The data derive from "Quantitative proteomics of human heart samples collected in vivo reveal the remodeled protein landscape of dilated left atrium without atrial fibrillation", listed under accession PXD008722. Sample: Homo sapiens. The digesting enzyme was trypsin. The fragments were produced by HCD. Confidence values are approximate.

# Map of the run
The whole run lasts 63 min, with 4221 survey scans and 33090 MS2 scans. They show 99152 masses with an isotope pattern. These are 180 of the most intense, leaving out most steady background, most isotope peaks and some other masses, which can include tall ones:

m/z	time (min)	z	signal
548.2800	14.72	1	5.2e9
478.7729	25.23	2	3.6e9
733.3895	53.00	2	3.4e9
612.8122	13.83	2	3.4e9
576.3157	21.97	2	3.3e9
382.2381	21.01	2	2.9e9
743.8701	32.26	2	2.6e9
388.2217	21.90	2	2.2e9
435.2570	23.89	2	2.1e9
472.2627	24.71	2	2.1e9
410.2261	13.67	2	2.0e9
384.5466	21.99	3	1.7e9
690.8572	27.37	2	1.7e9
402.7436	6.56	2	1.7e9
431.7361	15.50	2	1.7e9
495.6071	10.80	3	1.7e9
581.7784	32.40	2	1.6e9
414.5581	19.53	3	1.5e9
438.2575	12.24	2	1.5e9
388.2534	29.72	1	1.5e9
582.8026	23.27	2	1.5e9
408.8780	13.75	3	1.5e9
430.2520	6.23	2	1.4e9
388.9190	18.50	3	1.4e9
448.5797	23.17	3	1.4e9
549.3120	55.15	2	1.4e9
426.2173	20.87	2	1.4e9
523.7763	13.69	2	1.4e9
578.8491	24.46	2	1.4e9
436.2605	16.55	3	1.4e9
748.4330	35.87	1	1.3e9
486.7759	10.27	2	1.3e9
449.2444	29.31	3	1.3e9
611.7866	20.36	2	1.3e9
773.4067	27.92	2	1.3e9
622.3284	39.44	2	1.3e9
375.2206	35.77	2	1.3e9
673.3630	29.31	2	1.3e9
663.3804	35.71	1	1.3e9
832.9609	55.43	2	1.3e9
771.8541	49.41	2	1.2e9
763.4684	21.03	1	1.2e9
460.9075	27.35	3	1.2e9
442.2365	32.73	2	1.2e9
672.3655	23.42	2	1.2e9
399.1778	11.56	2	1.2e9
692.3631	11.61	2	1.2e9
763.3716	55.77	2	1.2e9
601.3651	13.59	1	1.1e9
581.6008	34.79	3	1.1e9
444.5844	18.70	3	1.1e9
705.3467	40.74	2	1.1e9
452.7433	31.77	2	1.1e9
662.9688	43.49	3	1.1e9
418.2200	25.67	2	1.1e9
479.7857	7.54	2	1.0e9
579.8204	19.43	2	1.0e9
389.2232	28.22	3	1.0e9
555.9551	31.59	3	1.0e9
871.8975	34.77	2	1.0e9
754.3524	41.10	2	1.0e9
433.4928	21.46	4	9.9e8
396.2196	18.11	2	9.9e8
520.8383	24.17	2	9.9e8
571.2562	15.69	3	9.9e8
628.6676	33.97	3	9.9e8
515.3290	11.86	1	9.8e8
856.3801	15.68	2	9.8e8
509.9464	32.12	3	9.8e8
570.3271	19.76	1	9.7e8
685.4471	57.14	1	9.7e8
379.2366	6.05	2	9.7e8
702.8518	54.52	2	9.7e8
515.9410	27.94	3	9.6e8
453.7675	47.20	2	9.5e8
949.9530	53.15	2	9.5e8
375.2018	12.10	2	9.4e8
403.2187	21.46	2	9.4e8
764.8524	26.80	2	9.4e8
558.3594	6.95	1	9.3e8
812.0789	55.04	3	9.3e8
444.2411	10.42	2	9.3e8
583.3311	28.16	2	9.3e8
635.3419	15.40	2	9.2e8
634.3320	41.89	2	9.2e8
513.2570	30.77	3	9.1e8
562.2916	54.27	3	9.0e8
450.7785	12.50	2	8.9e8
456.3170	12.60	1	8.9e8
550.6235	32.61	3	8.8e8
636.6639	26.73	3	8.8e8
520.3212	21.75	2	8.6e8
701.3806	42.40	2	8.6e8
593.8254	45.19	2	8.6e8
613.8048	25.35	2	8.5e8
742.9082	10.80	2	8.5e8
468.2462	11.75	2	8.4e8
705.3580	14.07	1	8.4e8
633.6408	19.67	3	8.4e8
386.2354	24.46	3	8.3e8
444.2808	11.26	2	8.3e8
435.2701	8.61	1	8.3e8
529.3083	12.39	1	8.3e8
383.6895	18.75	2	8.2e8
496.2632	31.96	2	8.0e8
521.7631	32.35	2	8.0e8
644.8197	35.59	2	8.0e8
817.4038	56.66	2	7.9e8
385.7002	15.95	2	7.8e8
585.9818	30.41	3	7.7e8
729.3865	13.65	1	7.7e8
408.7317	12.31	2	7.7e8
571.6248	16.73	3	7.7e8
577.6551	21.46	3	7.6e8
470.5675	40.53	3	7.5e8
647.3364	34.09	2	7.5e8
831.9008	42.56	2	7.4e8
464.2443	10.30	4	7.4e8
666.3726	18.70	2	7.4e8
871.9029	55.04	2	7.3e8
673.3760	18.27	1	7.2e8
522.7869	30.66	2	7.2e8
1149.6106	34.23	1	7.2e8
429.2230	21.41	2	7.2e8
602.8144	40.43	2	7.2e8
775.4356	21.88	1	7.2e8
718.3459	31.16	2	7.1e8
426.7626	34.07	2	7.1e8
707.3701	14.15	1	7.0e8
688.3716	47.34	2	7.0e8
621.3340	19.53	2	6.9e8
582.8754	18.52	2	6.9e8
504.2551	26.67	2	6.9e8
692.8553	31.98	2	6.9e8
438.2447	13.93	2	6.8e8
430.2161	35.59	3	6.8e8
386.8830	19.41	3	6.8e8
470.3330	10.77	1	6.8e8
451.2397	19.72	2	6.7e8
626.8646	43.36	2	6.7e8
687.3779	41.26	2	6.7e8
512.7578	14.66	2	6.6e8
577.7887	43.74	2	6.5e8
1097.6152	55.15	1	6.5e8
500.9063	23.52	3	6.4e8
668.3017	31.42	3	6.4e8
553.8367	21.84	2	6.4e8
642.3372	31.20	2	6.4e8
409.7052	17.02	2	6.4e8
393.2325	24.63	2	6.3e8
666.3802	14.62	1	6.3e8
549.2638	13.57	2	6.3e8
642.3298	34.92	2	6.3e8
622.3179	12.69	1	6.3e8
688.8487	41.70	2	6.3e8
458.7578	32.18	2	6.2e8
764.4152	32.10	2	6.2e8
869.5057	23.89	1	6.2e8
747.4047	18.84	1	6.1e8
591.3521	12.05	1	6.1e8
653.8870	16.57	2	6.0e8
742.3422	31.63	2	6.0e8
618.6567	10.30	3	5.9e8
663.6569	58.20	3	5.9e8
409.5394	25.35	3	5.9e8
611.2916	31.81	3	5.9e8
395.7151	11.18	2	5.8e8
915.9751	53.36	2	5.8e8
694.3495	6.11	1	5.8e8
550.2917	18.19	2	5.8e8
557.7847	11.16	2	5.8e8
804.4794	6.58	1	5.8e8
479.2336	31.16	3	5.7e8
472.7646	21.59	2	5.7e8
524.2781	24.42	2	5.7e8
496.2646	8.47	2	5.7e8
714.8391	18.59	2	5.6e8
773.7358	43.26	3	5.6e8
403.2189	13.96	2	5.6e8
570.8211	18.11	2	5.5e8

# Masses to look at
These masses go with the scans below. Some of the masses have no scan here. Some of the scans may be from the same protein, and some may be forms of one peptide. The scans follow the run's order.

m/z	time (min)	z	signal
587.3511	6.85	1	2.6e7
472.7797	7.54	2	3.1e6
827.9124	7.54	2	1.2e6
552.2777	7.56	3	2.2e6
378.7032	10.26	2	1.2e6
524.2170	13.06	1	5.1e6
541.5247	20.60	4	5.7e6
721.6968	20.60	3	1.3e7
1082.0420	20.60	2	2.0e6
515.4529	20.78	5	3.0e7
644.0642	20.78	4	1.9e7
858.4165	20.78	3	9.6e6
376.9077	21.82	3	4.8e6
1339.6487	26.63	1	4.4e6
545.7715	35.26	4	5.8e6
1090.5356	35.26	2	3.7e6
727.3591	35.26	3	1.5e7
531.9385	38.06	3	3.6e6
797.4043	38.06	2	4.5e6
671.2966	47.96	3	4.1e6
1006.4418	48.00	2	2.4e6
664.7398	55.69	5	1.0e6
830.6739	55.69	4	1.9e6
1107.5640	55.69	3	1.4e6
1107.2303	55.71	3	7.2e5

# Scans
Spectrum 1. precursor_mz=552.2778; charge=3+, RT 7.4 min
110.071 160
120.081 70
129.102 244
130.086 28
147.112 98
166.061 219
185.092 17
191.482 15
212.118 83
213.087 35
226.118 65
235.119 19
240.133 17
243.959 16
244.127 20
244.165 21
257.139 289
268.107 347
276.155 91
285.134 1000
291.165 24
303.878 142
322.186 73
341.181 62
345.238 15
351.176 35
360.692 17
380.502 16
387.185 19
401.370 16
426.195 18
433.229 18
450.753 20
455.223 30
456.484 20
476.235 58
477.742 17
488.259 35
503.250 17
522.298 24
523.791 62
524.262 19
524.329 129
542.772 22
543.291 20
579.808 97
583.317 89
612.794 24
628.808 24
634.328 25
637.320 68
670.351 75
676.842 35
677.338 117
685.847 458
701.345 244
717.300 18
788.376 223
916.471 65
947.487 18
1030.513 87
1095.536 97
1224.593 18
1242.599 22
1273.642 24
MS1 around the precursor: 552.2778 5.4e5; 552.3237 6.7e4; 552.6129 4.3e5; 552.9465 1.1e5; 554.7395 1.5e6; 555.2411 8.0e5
Proposed peptides: {"FHPDKNKSPQAEEK": "firm"}
Protein: DnaJ homolog subfamily B member 4 (DNAJB4, Q9UDY4)
Ions assigned: 147.112 y1 +K, 276.155 y2 +E, 476.235 y4 +AE, 701.345 y6 +PQ, 351.176 y6++, 788.376 y7 +S, 916.471 y8 +K, 1030.513 y9 +N, 579.808 y10++ +K, 1273.642 y11 +D, 637.320 y11++, 685.847 y12++ +P, 503.250 y13+++ +H, 285.134 b2 +FH, 477.742 b8++, 129.102 y1-H2O, 130.086 y1-NH3, 387.185 y3-H2O, 628.808 y11-NH3++, 676.842 y12-H2O++, 677.338 y12-NH3++, 257.139 a2, 185.092 SP internal, 213.087 PD internal, 226.118 PQ internal, 235.119 HP internal, 244.127 DK internal, 341.181 PDK internal, 426.195 PQAE internal, 455.223 PDKN internal, 583.317 PDKNK internal, 670.351 PDKNKS internal, 110.071 imm(H), 120.081 imm(F)

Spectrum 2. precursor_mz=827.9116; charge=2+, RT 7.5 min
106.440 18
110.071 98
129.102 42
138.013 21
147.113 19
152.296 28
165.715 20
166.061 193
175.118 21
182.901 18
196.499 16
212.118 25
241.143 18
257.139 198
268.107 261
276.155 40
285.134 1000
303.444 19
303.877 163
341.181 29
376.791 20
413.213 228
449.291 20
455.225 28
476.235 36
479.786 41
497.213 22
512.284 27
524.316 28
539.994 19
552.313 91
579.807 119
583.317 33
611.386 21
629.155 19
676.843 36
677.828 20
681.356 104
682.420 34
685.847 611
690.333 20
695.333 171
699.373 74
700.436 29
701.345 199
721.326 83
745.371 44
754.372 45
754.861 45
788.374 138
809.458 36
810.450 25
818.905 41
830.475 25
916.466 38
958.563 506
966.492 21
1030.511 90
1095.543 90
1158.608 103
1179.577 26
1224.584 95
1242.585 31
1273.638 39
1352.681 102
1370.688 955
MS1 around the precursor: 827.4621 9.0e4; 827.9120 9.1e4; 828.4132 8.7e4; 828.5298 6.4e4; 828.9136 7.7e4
Same neutral mass as scan 1, in a different charge state and at about the same time. Recurring here: scan 1's y4, y6, y7, y8, y9, y10++, y11 and y12++.
Proposed peptides: {"FHPDKNKSPQAEEK": "firm"}
Protein: DnaJ homolog subfamily B member 4 (DNAJB4, Q9UDY4)
Ions assigned: 147.113 y1 +K, 276.155 y2 +E, 476.235 y4 +AE, 701.345 y6 +PQ, 788.374 y7 +S, 916.466 y8 +K, 1030.511 y9 +N, 1158.608 y10 +K, 579.807 y10++, 1273.638 y11 +D, 1370.688 y12 +P, 685.847 y12++, 754.372 y13++ +H, 285.134 b2 +FH, 497.213 b4 +PD, 1179.577 b10, 690.333 b12++ +AE, 754.861 b13++ +E, 129.102 y1-H2O, 1352.681 y12-H2O, 676.843 y12-H2O++, 745.371 y13-H2O++, 257.139 a2, 818.905 precursor-H2O++, 341.181 PDK internal, 455.225 PDKN internal, 583.317 PDKNK internal, 110.071 imm(H)

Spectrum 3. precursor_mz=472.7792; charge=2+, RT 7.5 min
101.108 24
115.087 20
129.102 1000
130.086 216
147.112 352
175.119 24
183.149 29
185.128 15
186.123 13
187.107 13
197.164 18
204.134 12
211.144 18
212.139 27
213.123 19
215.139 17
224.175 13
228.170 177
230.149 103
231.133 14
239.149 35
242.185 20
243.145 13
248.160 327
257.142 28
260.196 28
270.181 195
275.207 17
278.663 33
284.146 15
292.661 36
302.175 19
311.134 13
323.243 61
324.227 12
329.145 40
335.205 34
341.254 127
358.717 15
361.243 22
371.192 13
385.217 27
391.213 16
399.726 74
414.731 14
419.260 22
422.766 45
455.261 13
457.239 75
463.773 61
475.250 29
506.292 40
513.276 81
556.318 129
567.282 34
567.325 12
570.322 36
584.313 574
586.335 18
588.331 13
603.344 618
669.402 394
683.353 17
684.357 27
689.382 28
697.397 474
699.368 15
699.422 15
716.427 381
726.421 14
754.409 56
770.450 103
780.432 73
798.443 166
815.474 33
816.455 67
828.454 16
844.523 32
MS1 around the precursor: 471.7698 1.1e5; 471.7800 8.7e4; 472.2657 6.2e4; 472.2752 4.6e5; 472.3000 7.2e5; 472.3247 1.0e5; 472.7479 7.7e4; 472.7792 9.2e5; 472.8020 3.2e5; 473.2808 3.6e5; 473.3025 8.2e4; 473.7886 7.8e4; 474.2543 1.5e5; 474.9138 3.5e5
Proposed peptides: {"VREQAITK": "firm"}
Protein: Utrophin (UTRN, P46939)
Ions assigned: 147.112 y1 +K, 248.160 y2 +T, 361.243 y3 +I, 689.382 y6 +EQA, 385.217 b3 +VRE, 513.276 b4 +Q, 257.142 b4++, 584.313 b5 +A, 292.661 b5++, 697.397 b6 +I, 798.443 b7 +T, 399.726 b7++, 129.102 y1-H2O, 130.086 y1-NH3, 230.149 y2-H2O, 231.133 y2-NH3, 828.454 y7-NH3, 414.731 y7-NH3++, 239.149 b2-NH3, 567.282 b5-NH3, 284.146 b5-NH3++, 780.432 b7-H2O, 391.213 b7-NH3++, 556.318 a5, 669.402 a6, 770.450 a7, 463.773 precursor-H2O++, 311.134 EQA-H2O internal, 329.145 EQA internal, 101.108 imm(K)

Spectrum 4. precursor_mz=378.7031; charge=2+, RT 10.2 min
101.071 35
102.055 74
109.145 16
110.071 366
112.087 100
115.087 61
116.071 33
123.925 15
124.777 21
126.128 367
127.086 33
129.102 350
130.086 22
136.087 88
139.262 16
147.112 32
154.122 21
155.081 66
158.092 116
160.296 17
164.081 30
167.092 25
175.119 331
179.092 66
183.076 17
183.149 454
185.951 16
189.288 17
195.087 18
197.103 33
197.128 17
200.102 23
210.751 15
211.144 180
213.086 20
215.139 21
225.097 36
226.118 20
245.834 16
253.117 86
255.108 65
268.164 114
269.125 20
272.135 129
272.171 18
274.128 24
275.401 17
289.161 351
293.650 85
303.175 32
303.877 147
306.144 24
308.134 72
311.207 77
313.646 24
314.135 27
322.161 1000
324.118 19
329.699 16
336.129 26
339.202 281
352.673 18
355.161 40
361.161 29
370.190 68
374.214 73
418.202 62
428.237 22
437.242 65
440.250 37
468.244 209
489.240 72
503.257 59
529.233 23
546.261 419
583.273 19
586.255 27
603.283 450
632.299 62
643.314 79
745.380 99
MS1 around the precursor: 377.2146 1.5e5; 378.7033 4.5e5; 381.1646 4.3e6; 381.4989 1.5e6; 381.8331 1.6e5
Proposed peptides: {"LPQEGGR": "good"}
Protein: Isoform 3 of Fas-binding factor 1 (FBF1, Q8TES7-3)
Ions assigned: 175.119 y1 +R, 289.161 y3 +GG, 418.202 y4 +E, 546.261 y5 +Q, 643.314 y6 +P, 322.161 y6++, 211.144 b2 +LP, 339.202 b3 +Q, 468.244 b4 +E, 158.092 y1-NH3, 272.135 y3-NH3, 529.233 y5-NH3, 313.646 y6-NH3++, 183.149 a2, 311.207 a3, 440.250 a4, 370.190 precursor-NH3++, 226.118 PQ internal, 355.161 PQE internal, 101.071 imm(Q), 102.055 imm(E), 112.087 imm(R-NH3)

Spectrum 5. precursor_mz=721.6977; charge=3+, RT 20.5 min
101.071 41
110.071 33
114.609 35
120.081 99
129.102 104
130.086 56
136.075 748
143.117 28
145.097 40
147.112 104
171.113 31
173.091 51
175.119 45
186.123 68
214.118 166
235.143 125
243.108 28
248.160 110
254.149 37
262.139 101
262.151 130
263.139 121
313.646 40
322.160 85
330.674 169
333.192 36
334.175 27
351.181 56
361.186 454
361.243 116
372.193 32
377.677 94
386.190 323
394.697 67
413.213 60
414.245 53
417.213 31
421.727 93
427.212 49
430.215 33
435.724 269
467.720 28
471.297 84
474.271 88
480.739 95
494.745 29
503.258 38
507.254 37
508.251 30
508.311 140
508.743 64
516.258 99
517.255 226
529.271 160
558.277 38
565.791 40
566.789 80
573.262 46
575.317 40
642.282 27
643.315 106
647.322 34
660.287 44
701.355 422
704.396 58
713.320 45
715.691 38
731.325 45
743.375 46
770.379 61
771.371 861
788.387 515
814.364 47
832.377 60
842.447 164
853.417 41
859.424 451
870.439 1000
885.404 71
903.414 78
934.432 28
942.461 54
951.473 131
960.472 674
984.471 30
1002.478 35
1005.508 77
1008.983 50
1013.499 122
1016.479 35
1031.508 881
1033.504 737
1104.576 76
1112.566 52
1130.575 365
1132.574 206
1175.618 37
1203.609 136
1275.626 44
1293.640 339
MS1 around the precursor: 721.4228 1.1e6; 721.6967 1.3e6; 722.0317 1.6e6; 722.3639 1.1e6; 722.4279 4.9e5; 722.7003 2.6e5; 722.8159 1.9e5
Proposed peptides: {"SRAVDNQVYVATASPARDDK": "firm"}
Protein: Omega-amidase NIT2 (NIT2, Q9NQR4)
Ions assigned: 147.112 y1 +K, 262.139 y2 +D, 701.355 y6, 351.181 y6++, 788.387 y7 +S, 394.697 y7++, 859.424 y8 +A, 430.215 y8++, 960.472 y9 +T, 480.739 y9++, 1031.508 y10 +A, 516.258 y10++, 1130.575 y11 +V, 565.791 y11++, 1293.640 y12 +Y, 647.322 y12++, 414.245 b4, 529.271 b5 +D, 643.315 b6 +N, 322.160 b6++, 771.371 b7 +Q, 386.190 b7++, 870.439 b8 +V, 435.724 b8++, 1033.504 b9 +Y, 517.255 b9++, 1132.574 b10 +V, 566.789 b10++, 1203.609 b11 +A, 951.473 b18++, 1008.983 b19++ +D, 129.102 y1-H2O, 130.086 y1-NH3, 770.379 y7-H2O, 942.461 y9-H2O, 1013.499 y10-H2O, 507.254 y10-H2O++, 1112.566 y11-H2O, 1275.626 y12-H2O, 313.646 b6-NH3++, 377.677 b7-NH3++, 853.417 b8-NH3, 427.212 b8-NH3++, 1016.479 b9-NH3, 508.251 b9-H2O++, 508.743 b9-NH3++, 558.277 b10-NH3++, 743.375 a7, 842.447 a8, 1005.508 a9, 1104.576 a10, 1175.618 a11, 715.691 precursor-H2O+++, 143.117 AV-CO internal, 145.097 AT-CO internal, 171.113 AV internal, 173.091 AT internal, 235.143 VY-CO internal, 243.108 NQ internal, 263.139 VY internal, 334.175 YVA internal, 101.071 imm(Q), 136.075 imm(Y)

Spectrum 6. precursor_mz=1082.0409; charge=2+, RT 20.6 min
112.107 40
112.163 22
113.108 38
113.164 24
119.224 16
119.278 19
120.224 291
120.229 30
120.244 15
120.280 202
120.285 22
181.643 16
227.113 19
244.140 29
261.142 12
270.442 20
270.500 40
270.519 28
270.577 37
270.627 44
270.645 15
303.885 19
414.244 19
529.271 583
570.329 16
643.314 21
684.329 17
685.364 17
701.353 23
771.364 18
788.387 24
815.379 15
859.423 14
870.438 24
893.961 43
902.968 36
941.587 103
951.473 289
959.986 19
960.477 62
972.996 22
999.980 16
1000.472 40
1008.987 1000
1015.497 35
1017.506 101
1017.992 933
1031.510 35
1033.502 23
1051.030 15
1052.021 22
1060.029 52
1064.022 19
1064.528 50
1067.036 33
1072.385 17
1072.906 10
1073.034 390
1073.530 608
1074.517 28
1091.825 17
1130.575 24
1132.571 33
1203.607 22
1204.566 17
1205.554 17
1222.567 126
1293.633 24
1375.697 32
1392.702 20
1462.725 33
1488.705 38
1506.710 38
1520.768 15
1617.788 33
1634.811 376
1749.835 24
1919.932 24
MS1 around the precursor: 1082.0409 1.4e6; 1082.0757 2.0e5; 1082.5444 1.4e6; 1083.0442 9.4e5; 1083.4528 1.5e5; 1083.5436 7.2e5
Same neutral mass as scan 5, at another charge and at about the same time. Recurring here: scan 5's b19++, y6, y7, y8, y9, y10, y11 and y12.
Proposed peptides: {"SRAVDNQVYVATASPARDDK": "firm"}
Protein: Omega-amidase NIT2 (NIT2, Q9NQR4)
Ions assigned: 701.353 y6, 788.387 y7 +S, 859.423 y8 +A, 960.477 y9 +T, 1031.510 y10 +A, 1130.575 y11 +V, 1293.633 y12 +Y, 1392.702 y13 +V, 1520.768 y14 +Q, 1634.811 y15 +N, 1749.835 y16 +D, 1919.932 y18 +AV, 244.140 b2 +SR, 414.244 b4 +AV, 529.271 b5 +D, 643.314 b6 +N, 870.438 b8 +QV, 1033.502 b9 +Y, 1132.571 b10 +V, 1203.607 b11 +A, 1375.697 b13 +TA, 1462.725 b14 +S, 893.961 b17++ +PAR, 951.473 b18++ +D, 1008.987 b19++ +D, 684.329 y6-NH3, 1617.788 y15-NH3, 227.113 b2-NH3, 1015.497 b9-H2O, 999.980 b19-H2O++, 1000.472 b19-NH3++, 1073.034 precursor-H2O++, 1073.530 precursor-NH3++

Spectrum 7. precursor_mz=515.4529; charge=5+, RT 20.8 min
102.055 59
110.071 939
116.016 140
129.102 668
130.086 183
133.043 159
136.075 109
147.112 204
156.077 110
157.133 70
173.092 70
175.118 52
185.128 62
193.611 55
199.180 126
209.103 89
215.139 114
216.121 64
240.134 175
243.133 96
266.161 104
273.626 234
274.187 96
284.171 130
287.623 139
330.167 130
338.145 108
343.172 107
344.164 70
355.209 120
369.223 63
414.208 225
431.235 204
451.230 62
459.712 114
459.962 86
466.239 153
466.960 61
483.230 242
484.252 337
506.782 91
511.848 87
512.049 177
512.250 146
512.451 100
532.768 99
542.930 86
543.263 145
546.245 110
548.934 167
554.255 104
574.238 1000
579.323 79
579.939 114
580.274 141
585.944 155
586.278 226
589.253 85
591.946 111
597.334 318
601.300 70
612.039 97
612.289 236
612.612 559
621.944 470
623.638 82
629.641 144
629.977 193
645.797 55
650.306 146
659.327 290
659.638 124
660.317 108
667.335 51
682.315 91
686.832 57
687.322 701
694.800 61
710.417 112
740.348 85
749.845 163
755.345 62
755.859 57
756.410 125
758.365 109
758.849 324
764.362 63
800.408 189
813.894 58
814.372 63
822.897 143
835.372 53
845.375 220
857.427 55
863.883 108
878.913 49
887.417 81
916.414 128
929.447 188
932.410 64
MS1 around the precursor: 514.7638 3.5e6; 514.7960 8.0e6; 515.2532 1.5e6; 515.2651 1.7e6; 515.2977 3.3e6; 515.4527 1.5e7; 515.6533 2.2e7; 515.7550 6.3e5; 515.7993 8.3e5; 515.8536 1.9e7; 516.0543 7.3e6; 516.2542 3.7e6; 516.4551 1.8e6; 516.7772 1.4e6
Proposed peptides: {"ARDAC[Carbamidomethyl]IIEKGEEHC[Carbamidomethyl]GHLIEAHK": "firm"}
Protein: Cytochrome c oxidase copper chaperone (COX17, Q14061)
Ions assigned: 147.112 y1 +K, 284.171 y2 +H, 355.209 y3 +A, 484.252 y4 +E, 597.334 y5 +I, 710.417 y6 +L, 532.768 y9++ +C[Carbamidomethyl]GH, 601.300 y10++ +H, 758.849 y13++ +GEE, 822.897 y14++ +K, 548.934 y14+++, 887.417 y15++ +E, 591.946 y15+++, 629.641 y16+++ +I, 667.335 y17+++ +I, 343.172 b3 +ARD, 414.208 b4 +A, 574.238 b5 +C[Carbamidomethyl], 287.623 b5++, 687.322 b6 +I, 344.164 b6++, 800.408 b7 +I, 929.447 b8 +E, 686.832 b12++, 835.372 b14++ +HC[Carbamidomethyl], 863.883 b15++ +G, 932.410 b16++ +H, 621.944 b16+++, 659.638 b17+++ +L, 740.348 b19+++ +IE, 129.102 y1-H2O, 130.086 y1-NH3, 266.161 y2-H2O, 466.239 y4-H2O, 579.323 y5-H2O, 749.845 y13-H2O++, 813.894 y14-H2O++, 546.245 a5, 659.327 a6, 511.848 precursor-H2O^5, 512.049 precursor-NH3^5, 209.103 AH internal, 215.139 IE-CO internal, 243.133 IE internal, 338.145 EAH internal, 451.230 IEAH internal, 102.055 imm(E), 110.071 imm(H), 133.043 imm(C(cam)), 512.250 precursor-NH3^5 M+1, 512.451 precursor-NH3^5 M+2, 629.977 y16+++ M+1

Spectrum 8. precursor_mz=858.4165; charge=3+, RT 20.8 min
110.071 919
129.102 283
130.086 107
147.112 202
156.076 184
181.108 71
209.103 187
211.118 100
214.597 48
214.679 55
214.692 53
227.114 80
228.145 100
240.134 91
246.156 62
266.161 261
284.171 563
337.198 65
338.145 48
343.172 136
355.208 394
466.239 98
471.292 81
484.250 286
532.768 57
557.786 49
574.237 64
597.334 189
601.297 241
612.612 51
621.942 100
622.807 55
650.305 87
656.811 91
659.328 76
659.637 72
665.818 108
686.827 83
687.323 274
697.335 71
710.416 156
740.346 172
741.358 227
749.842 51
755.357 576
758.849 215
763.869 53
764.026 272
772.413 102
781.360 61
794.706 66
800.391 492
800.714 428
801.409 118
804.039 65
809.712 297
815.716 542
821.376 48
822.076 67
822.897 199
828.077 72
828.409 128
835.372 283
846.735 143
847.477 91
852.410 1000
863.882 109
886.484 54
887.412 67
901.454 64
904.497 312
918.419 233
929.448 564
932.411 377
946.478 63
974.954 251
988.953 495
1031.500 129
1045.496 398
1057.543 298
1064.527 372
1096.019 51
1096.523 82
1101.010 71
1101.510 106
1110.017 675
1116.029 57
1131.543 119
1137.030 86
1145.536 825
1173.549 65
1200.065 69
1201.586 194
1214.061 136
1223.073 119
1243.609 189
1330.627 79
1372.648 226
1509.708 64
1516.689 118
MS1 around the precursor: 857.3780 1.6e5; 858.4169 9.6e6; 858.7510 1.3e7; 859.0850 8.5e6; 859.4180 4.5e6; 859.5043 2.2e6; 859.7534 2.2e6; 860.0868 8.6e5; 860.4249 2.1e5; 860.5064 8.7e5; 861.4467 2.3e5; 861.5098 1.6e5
Same neutral mass as scan 7, at another charge and at about the same time. Shared peaks include scan 7's y4, y5, y6, y9++, y10++, y13++, y14++ and y15++.
Proposed peptides: {"ARDAC[Carbamidomethyl]IIEKGEEHC[Carbamidomethyl]GHLIEAHK": "firm"}
Protein: Cytochrome c oxidase copper chaperone (COX17, Q14061)
Ions assigned: 147.112 y1 +K, 284.171 y2 +H, 355.208 y3 +A, 484.250 y4 +E, 597.334 y5 +I, 710.416 y6 +L, 847.477 y7 +H, 904.497 y8 +G, 1064.527 y9 +C[Carbamidomethyl], 532.768 y9++, 1201.586 y10 +H, 601.297 y10++, 1330.627 y11 +E, 665.818 y11++, 1516.689 y13 +GE, 758.849 y13++, 822.897 y14++ +K, 887.412 y15++ +E, 1116.029 y19++, 1173.549 y20++ +D, 228.145 b2 +AR, 343.172 b3 +D, 574.237 b5 +AC[Carbamidomethyl], 687.323 b6 +I, 929.448 b8 +IE, 1057.543 b9 +K, 557.786 b10++ +G, 1243.609 b11 +E, 1372.648 b12 +E, 686.827 b12++, 1509.708 b13 +H, 755.357 b13++, 835.372 b14++ +C[Carbamidomethyl], 863.882 b15++ +G, 932.411 b16++ +H, 988.953 b17++ +L, 1045.496 b18++ +I, 1110.017 b19++ +E, 1145.536 b20++ +A, 1214.061 b21++ +H, 129.102 y1-H2O, 130.086 y1-NH3, 266.161 y2-H2O, 337.198 y3-H2O, 466.239 y4-H2O, 886.484 y8-H2O, 656.811 y11-H2O++, 749.842 y13-H2O++, 211.118 b2-NH3, 1101.010 b19-H2O++, 1101.510 b19-NH3++, 1137.030 b20-NH3++, 659.328 a6, 901.454 a8, 852.410 precursor-H2O+++, 181.108 AH-CO internal, 209.103 AH internal, 338.145 EAH internal, 110.071 imm(H)

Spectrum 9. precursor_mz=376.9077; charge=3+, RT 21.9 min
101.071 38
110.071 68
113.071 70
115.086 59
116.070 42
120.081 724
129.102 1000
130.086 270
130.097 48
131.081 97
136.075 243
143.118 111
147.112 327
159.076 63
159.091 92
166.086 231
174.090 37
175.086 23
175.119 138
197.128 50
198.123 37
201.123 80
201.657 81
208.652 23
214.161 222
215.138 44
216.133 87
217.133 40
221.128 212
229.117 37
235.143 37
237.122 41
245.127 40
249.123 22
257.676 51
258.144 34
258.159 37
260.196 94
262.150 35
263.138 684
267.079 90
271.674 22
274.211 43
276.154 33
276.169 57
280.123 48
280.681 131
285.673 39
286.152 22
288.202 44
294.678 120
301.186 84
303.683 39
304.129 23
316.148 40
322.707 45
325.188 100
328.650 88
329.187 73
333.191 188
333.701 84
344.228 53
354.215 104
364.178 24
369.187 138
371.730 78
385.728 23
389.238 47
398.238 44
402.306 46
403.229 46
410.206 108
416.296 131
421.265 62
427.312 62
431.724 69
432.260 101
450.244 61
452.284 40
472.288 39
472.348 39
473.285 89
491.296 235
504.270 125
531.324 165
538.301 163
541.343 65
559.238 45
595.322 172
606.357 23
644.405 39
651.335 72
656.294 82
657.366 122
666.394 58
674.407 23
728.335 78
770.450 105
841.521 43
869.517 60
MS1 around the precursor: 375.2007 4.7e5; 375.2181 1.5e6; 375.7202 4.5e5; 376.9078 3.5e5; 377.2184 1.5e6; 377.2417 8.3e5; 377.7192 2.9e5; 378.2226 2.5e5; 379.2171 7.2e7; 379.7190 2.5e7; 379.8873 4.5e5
Proposed peptides: {"RKGISDLVLK": "good"}
Protein: ATP-binding cassette sub-family D member 3 (ABCD3, P28288)
Ions assigned: 147.112 y1 +K, 260.196 y2 +L, 472.348 y4 +LV, 674.407 y6 +SD, 271.674 b5++, 657.366 b6 +D, 329.187 b6++, 770.450 b7 +L, 385.728 b7++, 869.517 b8 +V, 129.102 y1-H2O, 130.086 y1-NH3, 841.521 a8

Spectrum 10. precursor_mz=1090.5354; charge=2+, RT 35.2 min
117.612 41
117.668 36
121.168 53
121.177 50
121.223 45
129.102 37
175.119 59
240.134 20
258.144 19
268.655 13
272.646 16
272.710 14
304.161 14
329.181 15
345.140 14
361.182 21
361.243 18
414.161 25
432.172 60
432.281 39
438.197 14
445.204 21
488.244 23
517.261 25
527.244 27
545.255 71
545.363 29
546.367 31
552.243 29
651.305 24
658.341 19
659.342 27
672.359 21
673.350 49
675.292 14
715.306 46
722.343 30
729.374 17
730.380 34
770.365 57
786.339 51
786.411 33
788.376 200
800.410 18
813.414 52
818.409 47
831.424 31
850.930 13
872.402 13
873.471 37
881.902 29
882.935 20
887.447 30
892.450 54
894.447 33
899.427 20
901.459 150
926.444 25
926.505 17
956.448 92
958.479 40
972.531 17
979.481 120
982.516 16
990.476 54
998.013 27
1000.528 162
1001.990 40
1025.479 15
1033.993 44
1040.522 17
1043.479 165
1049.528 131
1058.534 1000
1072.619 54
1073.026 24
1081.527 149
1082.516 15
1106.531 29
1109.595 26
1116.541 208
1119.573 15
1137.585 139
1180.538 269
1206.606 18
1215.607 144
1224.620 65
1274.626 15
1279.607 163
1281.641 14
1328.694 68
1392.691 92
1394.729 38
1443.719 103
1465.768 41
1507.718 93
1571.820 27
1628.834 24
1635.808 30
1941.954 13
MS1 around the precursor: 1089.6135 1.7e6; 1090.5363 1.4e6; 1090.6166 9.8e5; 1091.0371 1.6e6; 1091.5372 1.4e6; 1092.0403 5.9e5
Proposed peptides: {"ISGASEKDIVHSGLAYTM[Oxidation]ER": "firm"}
Protein: Glutamate dehydrogenase 1, mitochondrial (GLUD1, P00367)
Ions assigned: 175.119 y1 +R, 304.161 y2 +E, 552.243 y4 +TM[Oxidation], 715.306 y5 +Y, 786.339 y6 +A, 899.427 y7 +L, 956.448 y8 +G, 1043.479 y9 +S, 1180.538 y10 +H, 1279.607 y11 +V, 1392.691 y12 +I, 1507.718 y13 +D, 1635.808 y14 +K, 818.409 y14++, 882.935 y15++ +E, 926.444 y16++ +S, 990.476 y18++ +GA, 1033.993 y19++ +S, 258.144 b3 +ISG, 329.181 b4 +A, 545.255 b6 +SE, 673.350 b7 +K, 788.376 b8 +D, 901.459 b9 +I, 1000.528 b10 +V, 1137.585 b11 +H, 1224.620 b12 +S, 1281.641 b13 +G, 1394.729 b14 +L, 1465.768 b15 +A, 1628.834 b16 +Y, 488.244 y4-CH4SO, 651.305 y5-CH4SO, 722.343 y6-CH4SO, 892.450 y8-CH4SO, 979.481 y9-CH4SO, 1025.479 y9-H2O, 1116.541 y10-CH4SO, 1215.607 y11-CH4SO, 1328.694 y12-CH4SO, 1443.719 y13-CH4SO, 1571.820 y14-CH4SO, 786.411 y14-CH4SO++, 850.930 y15-CH4SO++, 894.447 y16-CH4SO++, 958.479 y18-CH4SO++, 1001.990 y19-CH4SO++, 240.134 b3-H2O, 527.244 b6-H2O, 770.365 b8-H2O, 982.516 b10-H2O, 1119.573 b11-H2O, 1206.606 b12-H2O, 1941.954 b19-CH4SO, 517.261 a6, 873.471 a9, 972.531 a10, 1109.595 a11, 1058.534 precursor-CH4SO++, 1081.527 precursor-H2O++, 345.140 GASE internal

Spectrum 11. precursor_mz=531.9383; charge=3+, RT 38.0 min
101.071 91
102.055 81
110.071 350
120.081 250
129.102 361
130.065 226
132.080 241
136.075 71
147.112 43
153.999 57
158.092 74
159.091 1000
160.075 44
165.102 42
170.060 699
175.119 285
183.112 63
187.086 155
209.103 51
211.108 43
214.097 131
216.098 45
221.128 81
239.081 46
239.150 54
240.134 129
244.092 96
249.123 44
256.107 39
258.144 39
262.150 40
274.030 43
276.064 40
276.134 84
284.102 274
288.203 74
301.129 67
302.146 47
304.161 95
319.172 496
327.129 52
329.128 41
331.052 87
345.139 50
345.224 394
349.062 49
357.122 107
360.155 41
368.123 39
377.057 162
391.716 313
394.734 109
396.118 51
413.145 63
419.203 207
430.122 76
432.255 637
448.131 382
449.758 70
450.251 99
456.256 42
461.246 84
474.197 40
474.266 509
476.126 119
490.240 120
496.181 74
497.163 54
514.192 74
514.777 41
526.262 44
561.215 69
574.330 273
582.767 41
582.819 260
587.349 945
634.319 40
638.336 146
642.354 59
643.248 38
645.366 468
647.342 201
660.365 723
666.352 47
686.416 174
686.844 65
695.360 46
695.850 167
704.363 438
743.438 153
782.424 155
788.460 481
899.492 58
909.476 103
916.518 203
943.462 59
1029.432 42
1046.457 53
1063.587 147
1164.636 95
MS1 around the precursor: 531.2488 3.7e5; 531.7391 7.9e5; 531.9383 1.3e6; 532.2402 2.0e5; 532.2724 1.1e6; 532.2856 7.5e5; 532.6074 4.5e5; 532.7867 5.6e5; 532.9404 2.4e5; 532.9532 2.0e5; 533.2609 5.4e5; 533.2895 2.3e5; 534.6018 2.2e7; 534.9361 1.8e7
Proposed peptides: {"WNETFQKEVIGSR": "firm"}
Protein: Epimerase family protein SDR39U1 (SDR39U1, Q9NRG7)
Ions assigned: 175.119 y1 +R, 262.150 y2 +S, 319.172 y3 +G, 432.255 y4 +I, 660.365 y6 +EV, 788.460 y7 +K, 394.734 y7++, 916.518 y8 +Q, 1063.587 y9 +F, 1164.636 y10 +T, 582.819 y10++, 647.342 y11++ +E, 704.363 y12++ +N, 301.129 b2 +WN, 158.092 y1-NH3, 302.146 y3-NH3, 642.354 y6-H2O, 899.492 y8-NH3, 449.758 y8-H2O++, 450.251 y8-NH3++, 638.336 y11-H2O++, 695.360 y12-H2O++, 695.850 y12-NH3++, 284.102 b2-NH3, 413.145 b3-NH3, 514.192 b4-NH3, 1046.457 b8-NH3, 526.262 precursor-NH3+++, 216.098 NE-CO internal, 221.128 TF-CO internal, 240.134 KE-H2O internal, 244.092 NE internal, 249.123 TF internal, 258.144 KE internal, 276.134 FQ internal, 327.129 NET-H2O internal, 345.139 NET internal, 101.071 imm(Q), 102.055 imm(E), 120.081 imm(F), 159.091 imm(W)

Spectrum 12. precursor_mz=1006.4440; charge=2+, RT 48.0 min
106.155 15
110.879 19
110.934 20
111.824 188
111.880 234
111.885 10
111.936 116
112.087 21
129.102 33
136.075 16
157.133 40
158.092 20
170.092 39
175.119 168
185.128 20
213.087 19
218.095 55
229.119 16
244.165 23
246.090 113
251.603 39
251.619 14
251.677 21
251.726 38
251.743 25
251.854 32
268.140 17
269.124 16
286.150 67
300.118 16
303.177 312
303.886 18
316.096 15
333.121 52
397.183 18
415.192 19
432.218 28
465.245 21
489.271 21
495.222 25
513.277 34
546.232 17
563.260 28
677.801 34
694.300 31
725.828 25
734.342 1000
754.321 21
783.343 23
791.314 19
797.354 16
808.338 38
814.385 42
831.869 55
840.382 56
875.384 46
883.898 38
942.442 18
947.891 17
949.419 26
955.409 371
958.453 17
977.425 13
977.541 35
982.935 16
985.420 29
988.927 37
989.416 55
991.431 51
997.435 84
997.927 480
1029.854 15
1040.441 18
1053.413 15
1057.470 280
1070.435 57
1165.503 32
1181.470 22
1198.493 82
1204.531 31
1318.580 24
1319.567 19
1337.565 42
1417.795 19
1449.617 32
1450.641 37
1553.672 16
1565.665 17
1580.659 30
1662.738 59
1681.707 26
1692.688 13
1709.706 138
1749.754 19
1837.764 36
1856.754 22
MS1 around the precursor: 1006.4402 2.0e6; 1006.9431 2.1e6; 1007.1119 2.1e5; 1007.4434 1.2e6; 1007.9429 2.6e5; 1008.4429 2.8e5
Proposed peptides: {"NMSPDLRQDFNMMEQR": "firm"}
Protein: Gamma-adducin (ADD3, Q9UEY8)
Ions assigned: 175.119 y1 +R, 303.177 y2 +Q, 432.218 y3 +E, 563.260 y4 +M, 694.300 y5 +M, 808.338 y6 +N, 955.409 y7 +F, 1070.435 y8 +D, 1198.493 y9 +Q, 677.801 y10++ +R, 734.342 y11++ +L, 840.382 y13++ +PD, 883.898 y14++ +S, 949.419 y15++ +M, 246.090 b2 +NM, 333.121 b3 +S, 814.385 b7, 942.442 b8 +Q, 1057.470 b9 +D, 1204.531 b10 +F, 1318.580 b11 +N, 1449.617 b12 +M, 1580.659 b13 +M, 1709.706 b14 +E, 1837.764 b15 +Q, 158.092 y1-NH3, 286.150 y2-NH3, 415.192 y3-NH3, 546.232 y4-NH3, 791.314 y6-NH3, 1053.413 y8-NH3, 1181.470 y9-NH3, 1337.565 y10-NH3, 1450.641 y11-NH3, 725.828 y11-NH3++, 1565.665 y12-NH3, 783.343 y12-NH3++, 1662.738 y13-NH3, 831.869 y13-NH3++, 1749.754 y14-NH3, 875.384 y14-NH3++, 316.096 b3-NH3, 797.354 b7-NH3, 1040.441 b9-NH3, 1692.688 b14-NH3, 218.095 a2, 1681.707 a14, 997.435 precursor-H2O++, 997.927 precursor-NH3++, 213.087 PD internal, 229.119 DL internal, 300.118 SPD internal, 513.277 DLRQ internal, 112.087 imm(R-NH3)

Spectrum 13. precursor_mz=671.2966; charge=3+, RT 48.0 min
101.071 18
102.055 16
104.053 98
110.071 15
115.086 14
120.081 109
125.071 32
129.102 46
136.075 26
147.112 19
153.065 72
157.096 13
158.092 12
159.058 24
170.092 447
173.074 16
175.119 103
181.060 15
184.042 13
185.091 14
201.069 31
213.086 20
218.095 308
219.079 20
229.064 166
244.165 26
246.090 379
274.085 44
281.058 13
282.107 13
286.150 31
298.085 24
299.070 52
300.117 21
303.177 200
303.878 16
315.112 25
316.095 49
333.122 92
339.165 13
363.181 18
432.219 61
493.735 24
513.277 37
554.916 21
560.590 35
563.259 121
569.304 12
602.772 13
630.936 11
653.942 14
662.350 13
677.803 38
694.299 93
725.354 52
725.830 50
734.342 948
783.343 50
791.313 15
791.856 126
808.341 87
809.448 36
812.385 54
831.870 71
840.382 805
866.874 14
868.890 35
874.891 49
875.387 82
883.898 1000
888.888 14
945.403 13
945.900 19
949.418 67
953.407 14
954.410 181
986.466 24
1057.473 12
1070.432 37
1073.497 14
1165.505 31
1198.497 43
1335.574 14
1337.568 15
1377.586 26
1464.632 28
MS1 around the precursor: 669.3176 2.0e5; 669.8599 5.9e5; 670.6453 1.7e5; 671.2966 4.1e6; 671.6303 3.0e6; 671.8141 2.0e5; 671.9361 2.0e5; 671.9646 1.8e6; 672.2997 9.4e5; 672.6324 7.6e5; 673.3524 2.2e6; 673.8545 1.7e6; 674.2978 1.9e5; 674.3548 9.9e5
Same neutral mass as scan 12, in a different charge state and at about the same time. The peaks in common include scan 12's y6, y8, y9, y10++, y11++, y13++, y14++ and y15++.
Proposed peptides: {"NMSPDLRQDFNMMEQR": "firm"}
Protein: Gamma-adducin (ADD3, Q9UEY8)
Ions assigned: 175.119 y1 +R, 303.177 y2 +Q, 432.219 y3 +E, 563.259 y4 +M, 694.299 y5 +M, 808.341 y6 +N, 1070.432 y8 +DF, 1198.497 y9 +Q, 677.803 y10++ +R, 734.342 y11++ +L, 791.856 y12++ +D, 840.382 y13++ +P, 560.590 y13+++, 883.898 y14++ +S, 949.418 y15++ +M, 246.090 b2 +NM, 333.122 b3 +S, 1057.473 b9, 602.772 b10++ +F, 158.092 y1-NH3, 286.150 y2-NH3, 791.313 y6-NH3, 1337.568 y10-NH3, 725.830 y11-NH3++, 783.343 y12-NH3++, 831.870 y13-NH3++, 874.891 y14-H2O++, 875.387 y14-NH3++, 229.064 b2-NH3, 315.112 b3-H2O, 316.095 b3-NH3, 218.095 a2, 157.096 SP-CO internal, 185.091 SP internal, 201.069 MS-H2O internal, 213.086 PD internal, 219.079 MS internal, 282.107 SPD-H2O internal, 300.117 SPD internal, 513.277 DLRQ internal, 725.354 PDLRQD internal, 101.071 imm(Q), 102.055 imm(E), 104.053 imm(M), 120.081 imm(F)

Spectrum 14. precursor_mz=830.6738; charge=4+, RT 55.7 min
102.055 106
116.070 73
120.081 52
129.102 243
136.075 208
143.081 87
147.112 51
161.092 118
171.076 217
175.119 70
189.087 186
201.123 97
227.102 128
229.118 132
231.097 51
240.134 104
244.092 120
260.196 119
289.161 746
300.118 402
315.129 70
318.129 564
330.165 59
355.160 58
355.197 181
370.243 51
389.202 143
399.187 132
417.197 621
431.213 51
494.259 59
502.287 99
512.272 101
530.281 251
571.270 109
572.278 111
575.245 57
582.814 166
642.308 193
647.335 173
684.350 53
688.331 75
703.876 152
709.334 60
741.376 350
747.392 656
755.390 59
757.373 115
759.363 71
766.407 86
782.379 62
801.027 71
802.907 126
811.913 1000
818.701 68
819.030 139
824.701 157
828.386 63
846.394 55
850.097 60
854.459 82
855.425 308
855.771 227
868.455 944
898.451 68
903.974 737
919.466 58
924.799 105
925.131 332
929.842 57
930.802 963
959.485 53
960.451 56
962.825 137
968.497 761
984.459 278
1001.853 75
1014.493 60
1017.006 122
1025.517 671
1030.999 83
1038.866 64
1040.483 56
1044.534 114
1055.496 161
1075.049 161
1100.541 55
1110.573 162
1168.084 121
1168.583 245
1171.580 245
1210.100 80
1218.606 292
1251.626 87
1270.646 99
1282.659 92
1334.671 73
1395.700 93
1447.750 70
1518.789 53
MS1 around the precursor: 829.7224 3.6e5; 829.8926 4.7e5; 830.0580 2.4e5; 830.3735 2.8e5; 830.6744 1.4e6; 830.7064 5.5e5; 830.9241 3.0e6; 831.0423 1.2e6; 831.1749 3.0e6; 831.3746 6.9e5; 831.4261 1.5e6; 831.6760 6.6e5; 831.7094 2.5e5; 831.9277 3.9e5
Proposed peptides: {"STEVLPEKTDAVNEALESLESVLRHPADNR": "firm"}
Protein: Utrophin (UTRN, P46939)
Ions assigned: 175.119 y1 +R, 289.161 y2 +N, 572.278 y5 +PAD, 709.334 y6 +H, 582.814 y10++, 647.335 y11++ +E, 703.876 y12++ +L, 747.392 y13++ +S, 811.913 y14++ +E, 868.455 y15++ +L, 903.974 y16++ +A, 968.497 y17++ +E, 1025.517 y18++ +N, 1075.049 y19++ +V, 1110.573 y20++ +A, 1168.084 y21++ +D, 1218.606 y22++ +T, 1282.659 y23++ +K, 898.451 y24+++ +E, 1395.700 y25++ +P, 930.802 y25+++, 1044.534 y28+++ +EVL, 189.087 b2 +ST, 318.129 b3 +E, 417.197 b4 +V, 530.281 b5 +L, 1100.541 b10, 1171.580 b11 +A, 1270.646 b12 +V, 757.373 b14++ +NE, 802.907 y14-H2O++, 959.485 y17-H2O++, 1017.006 y18-NH3++, 1210.100 y22-NH3++, 171.076 b2-H2O, 300.118 b3-H2O, 399.187 b4-H2O, 512.272 b5-H2O, 161.092 a2, 389.202 a4, 502.287 a5, 201.123 SL internal, 227.102 PE internal, 229.118 EV internal, 231.097 TE internal, 244.092 NE internal, 315.129 NEA internal, 330.165 TEV internal, 355.197 PEK internal, 571.270 PEKTD internal, 642.308 PEKTDA internal, 102.055 imm(E), 1168.583 y21++ M+1

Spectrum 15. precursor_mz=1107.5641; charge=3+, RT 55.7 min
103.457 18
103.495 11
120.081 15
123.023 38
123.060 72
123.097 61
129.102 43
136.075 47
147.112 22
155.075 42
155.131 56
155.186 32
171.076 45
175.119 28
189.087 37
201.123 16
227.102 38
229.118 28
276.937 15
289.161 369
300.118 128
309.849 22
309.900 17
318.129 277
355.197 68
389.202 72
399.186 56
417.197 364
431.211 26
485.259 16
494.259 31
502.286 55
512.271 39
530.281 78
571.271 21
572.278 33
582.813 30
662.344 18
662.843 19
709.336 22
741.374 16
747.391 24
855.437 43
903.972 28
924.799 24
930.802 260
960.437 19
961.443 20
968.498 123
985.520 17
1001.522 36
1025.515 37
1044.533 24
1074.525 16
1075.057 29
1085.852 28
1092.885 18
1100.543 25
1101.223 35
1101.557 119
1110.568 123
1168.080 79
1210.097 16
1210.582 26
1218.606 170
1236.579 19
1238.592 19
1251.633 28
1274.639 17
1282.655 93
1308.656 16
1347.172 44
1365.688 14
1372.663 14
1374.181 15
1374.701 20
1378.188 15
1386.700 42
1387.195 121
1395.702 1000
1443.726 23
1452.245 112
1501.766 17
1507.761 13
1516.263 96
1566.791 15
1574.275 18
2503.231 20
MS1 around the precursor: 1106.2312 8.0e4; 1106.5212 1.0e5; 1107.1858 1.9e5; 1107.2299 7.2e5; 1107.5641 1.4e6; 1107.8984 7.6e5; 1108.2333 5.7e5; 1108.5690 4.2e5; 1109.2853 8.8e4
Proposed peptides: {"STEVLPEKTDAVNEALESLESVLRHPADNR with an M+1 precursor": "firm"}
Protein: Utrophin (UTRN, P46939)
Ions assigned: 175.119 y1 +R, 289.161 y2 +N, 572.278 y5 +PAD, 709.336 y6 +H, 582.813 y10++, 747.391 y13++ +SLE, 903.972 y16++ +ALE, 968.498 y17++ +E, 1025.515 y18++ +N, 1075.057 y19++ +V, 1110.568 y20++ +A, 1168.080 y21++ +D, 1218.606 y22++ +T, 1282.655 y23++ +K, 1347.172 y24++ +E, 1395.702 y25++ +P, 1452.245 y26++ +L, 1501.766 y27++ +V, 1001.522 y27+++, 1044.533 y28+++ +E, 189.087 b2 +ST, 318.129 b3 +E, 417.197 b4 +V, 530.281 b5 +L, 985.520 b9, 1100.543 b10 +D, 1374.701 b25++, 1516.263 b28++ +PAD, 1210.097 y22-NH3++, 1386.700 y25-H2O++, 1387.195 y25-NH3++, 1443.726 y26-NH3++, 171.076 b2-H2O, 300.118 b3-H2O, 399.186 b4-H2O, 512.271 b5-H2O, 1365.688 b25-H2O++, 389.202 a4, 502.286 a5, 1101.223 precursor-H2O+++, 1101.557 precursor-NH3+++, 201.123 SL internal, 227.102 PE internal, 229.118 EV internal, 355.197 PEK internal, 571.271 PEKTD internal

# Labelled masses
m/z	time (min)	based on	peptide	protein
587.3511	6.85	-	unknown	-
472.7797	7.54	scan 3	VREQAITK	UTRN
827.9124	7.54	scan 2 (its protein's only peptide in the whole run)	FHPDKNKSPQAEEK	DNAJB4 (rests on one peptide)
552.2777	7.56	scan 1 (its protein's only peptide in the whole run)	FHPDKNKSPQAEEK	DNAJB4 (rests on one peptide)
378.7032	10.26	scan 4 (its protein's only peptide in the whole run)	LPQEGGR	FBF1 (rests on one peptide)
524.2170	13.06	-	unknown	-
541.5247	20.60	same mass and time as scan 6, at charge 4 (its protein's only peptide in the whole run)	SRAVDNQVYVATASPARDDK	NIT2 (rests on one peptide)
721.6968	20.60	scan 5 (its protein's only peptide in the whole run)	SRAVDNQVYVATASPARDDK	NIT2 (rests on one peptide)
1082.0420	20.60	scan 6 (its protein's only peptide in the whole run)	SRAVDNQVYVATASPARDDK	NIT2 (rests on one peptide)
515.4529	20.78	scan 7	ARDAC[Carbamidomethyl]IIEKGEEHC[Carbamidomethyl]GHLIEAHK	COX17
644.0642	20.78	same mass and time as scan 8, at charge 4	ARDAC[Carbamidomethyl]IIEKGEEHC[Carbamidomethyl]GHLIEAHK	COX17
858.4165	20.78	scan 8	ARDAC[Carbamidomethyl]IIEKGEEHC[Carbamidomethyl]GHLIEAHK	COX17
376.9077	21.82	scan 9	RKGISDLVLK	ABCD3
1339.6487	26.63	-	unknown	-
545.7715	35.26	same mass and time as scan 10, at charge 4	ISGASEKDIVHSGLAYTM[Oxidation]ER	GLUD1
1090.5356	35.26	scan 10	ISGASEKDIVHSGLAYTM[Oxidation]ER	GLUD1
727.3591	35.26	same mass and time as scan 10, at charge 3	ISGASEKDIVHSGLAYTM[Oxidation]ER	GLUD1
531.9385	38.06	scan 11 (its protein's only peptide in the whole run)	WNETFQKEVIGSR	SDR39U1 (rests on one peptide)
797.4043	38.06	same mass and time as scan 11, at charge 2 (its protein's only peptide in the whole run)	WNETFQKEVIGSR	SDR39U1 (rests on one peptide)
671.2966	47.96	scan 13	NMSPDLRQDFNMMEQR	ADD3
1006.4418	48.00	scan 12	NMSPDLRQDFNMMEQR	ADD3
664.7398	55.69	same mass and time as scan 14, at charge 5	STEVLPEKTDAVNEALESLESVLRHPADNR	UTRN
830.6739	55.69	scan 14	STEVLPEKTDAVNEALESLESVLRHPADNR	UTRN
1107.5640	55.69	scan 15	STEVLPEKTDAVNEALESLESVLRHPADNR with an M+1 precursor	UTRN
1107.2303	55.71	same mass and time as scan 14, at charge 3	STEVLPEKTDAVNEALESLESVLRHPADNR	UTRN

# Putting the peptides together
- Scans 3, 14 and 15: 2 peptides of Utrophin (UTRN, P46939). These scans cover residues 658-665 and 1258-1287 of its 3433 residues.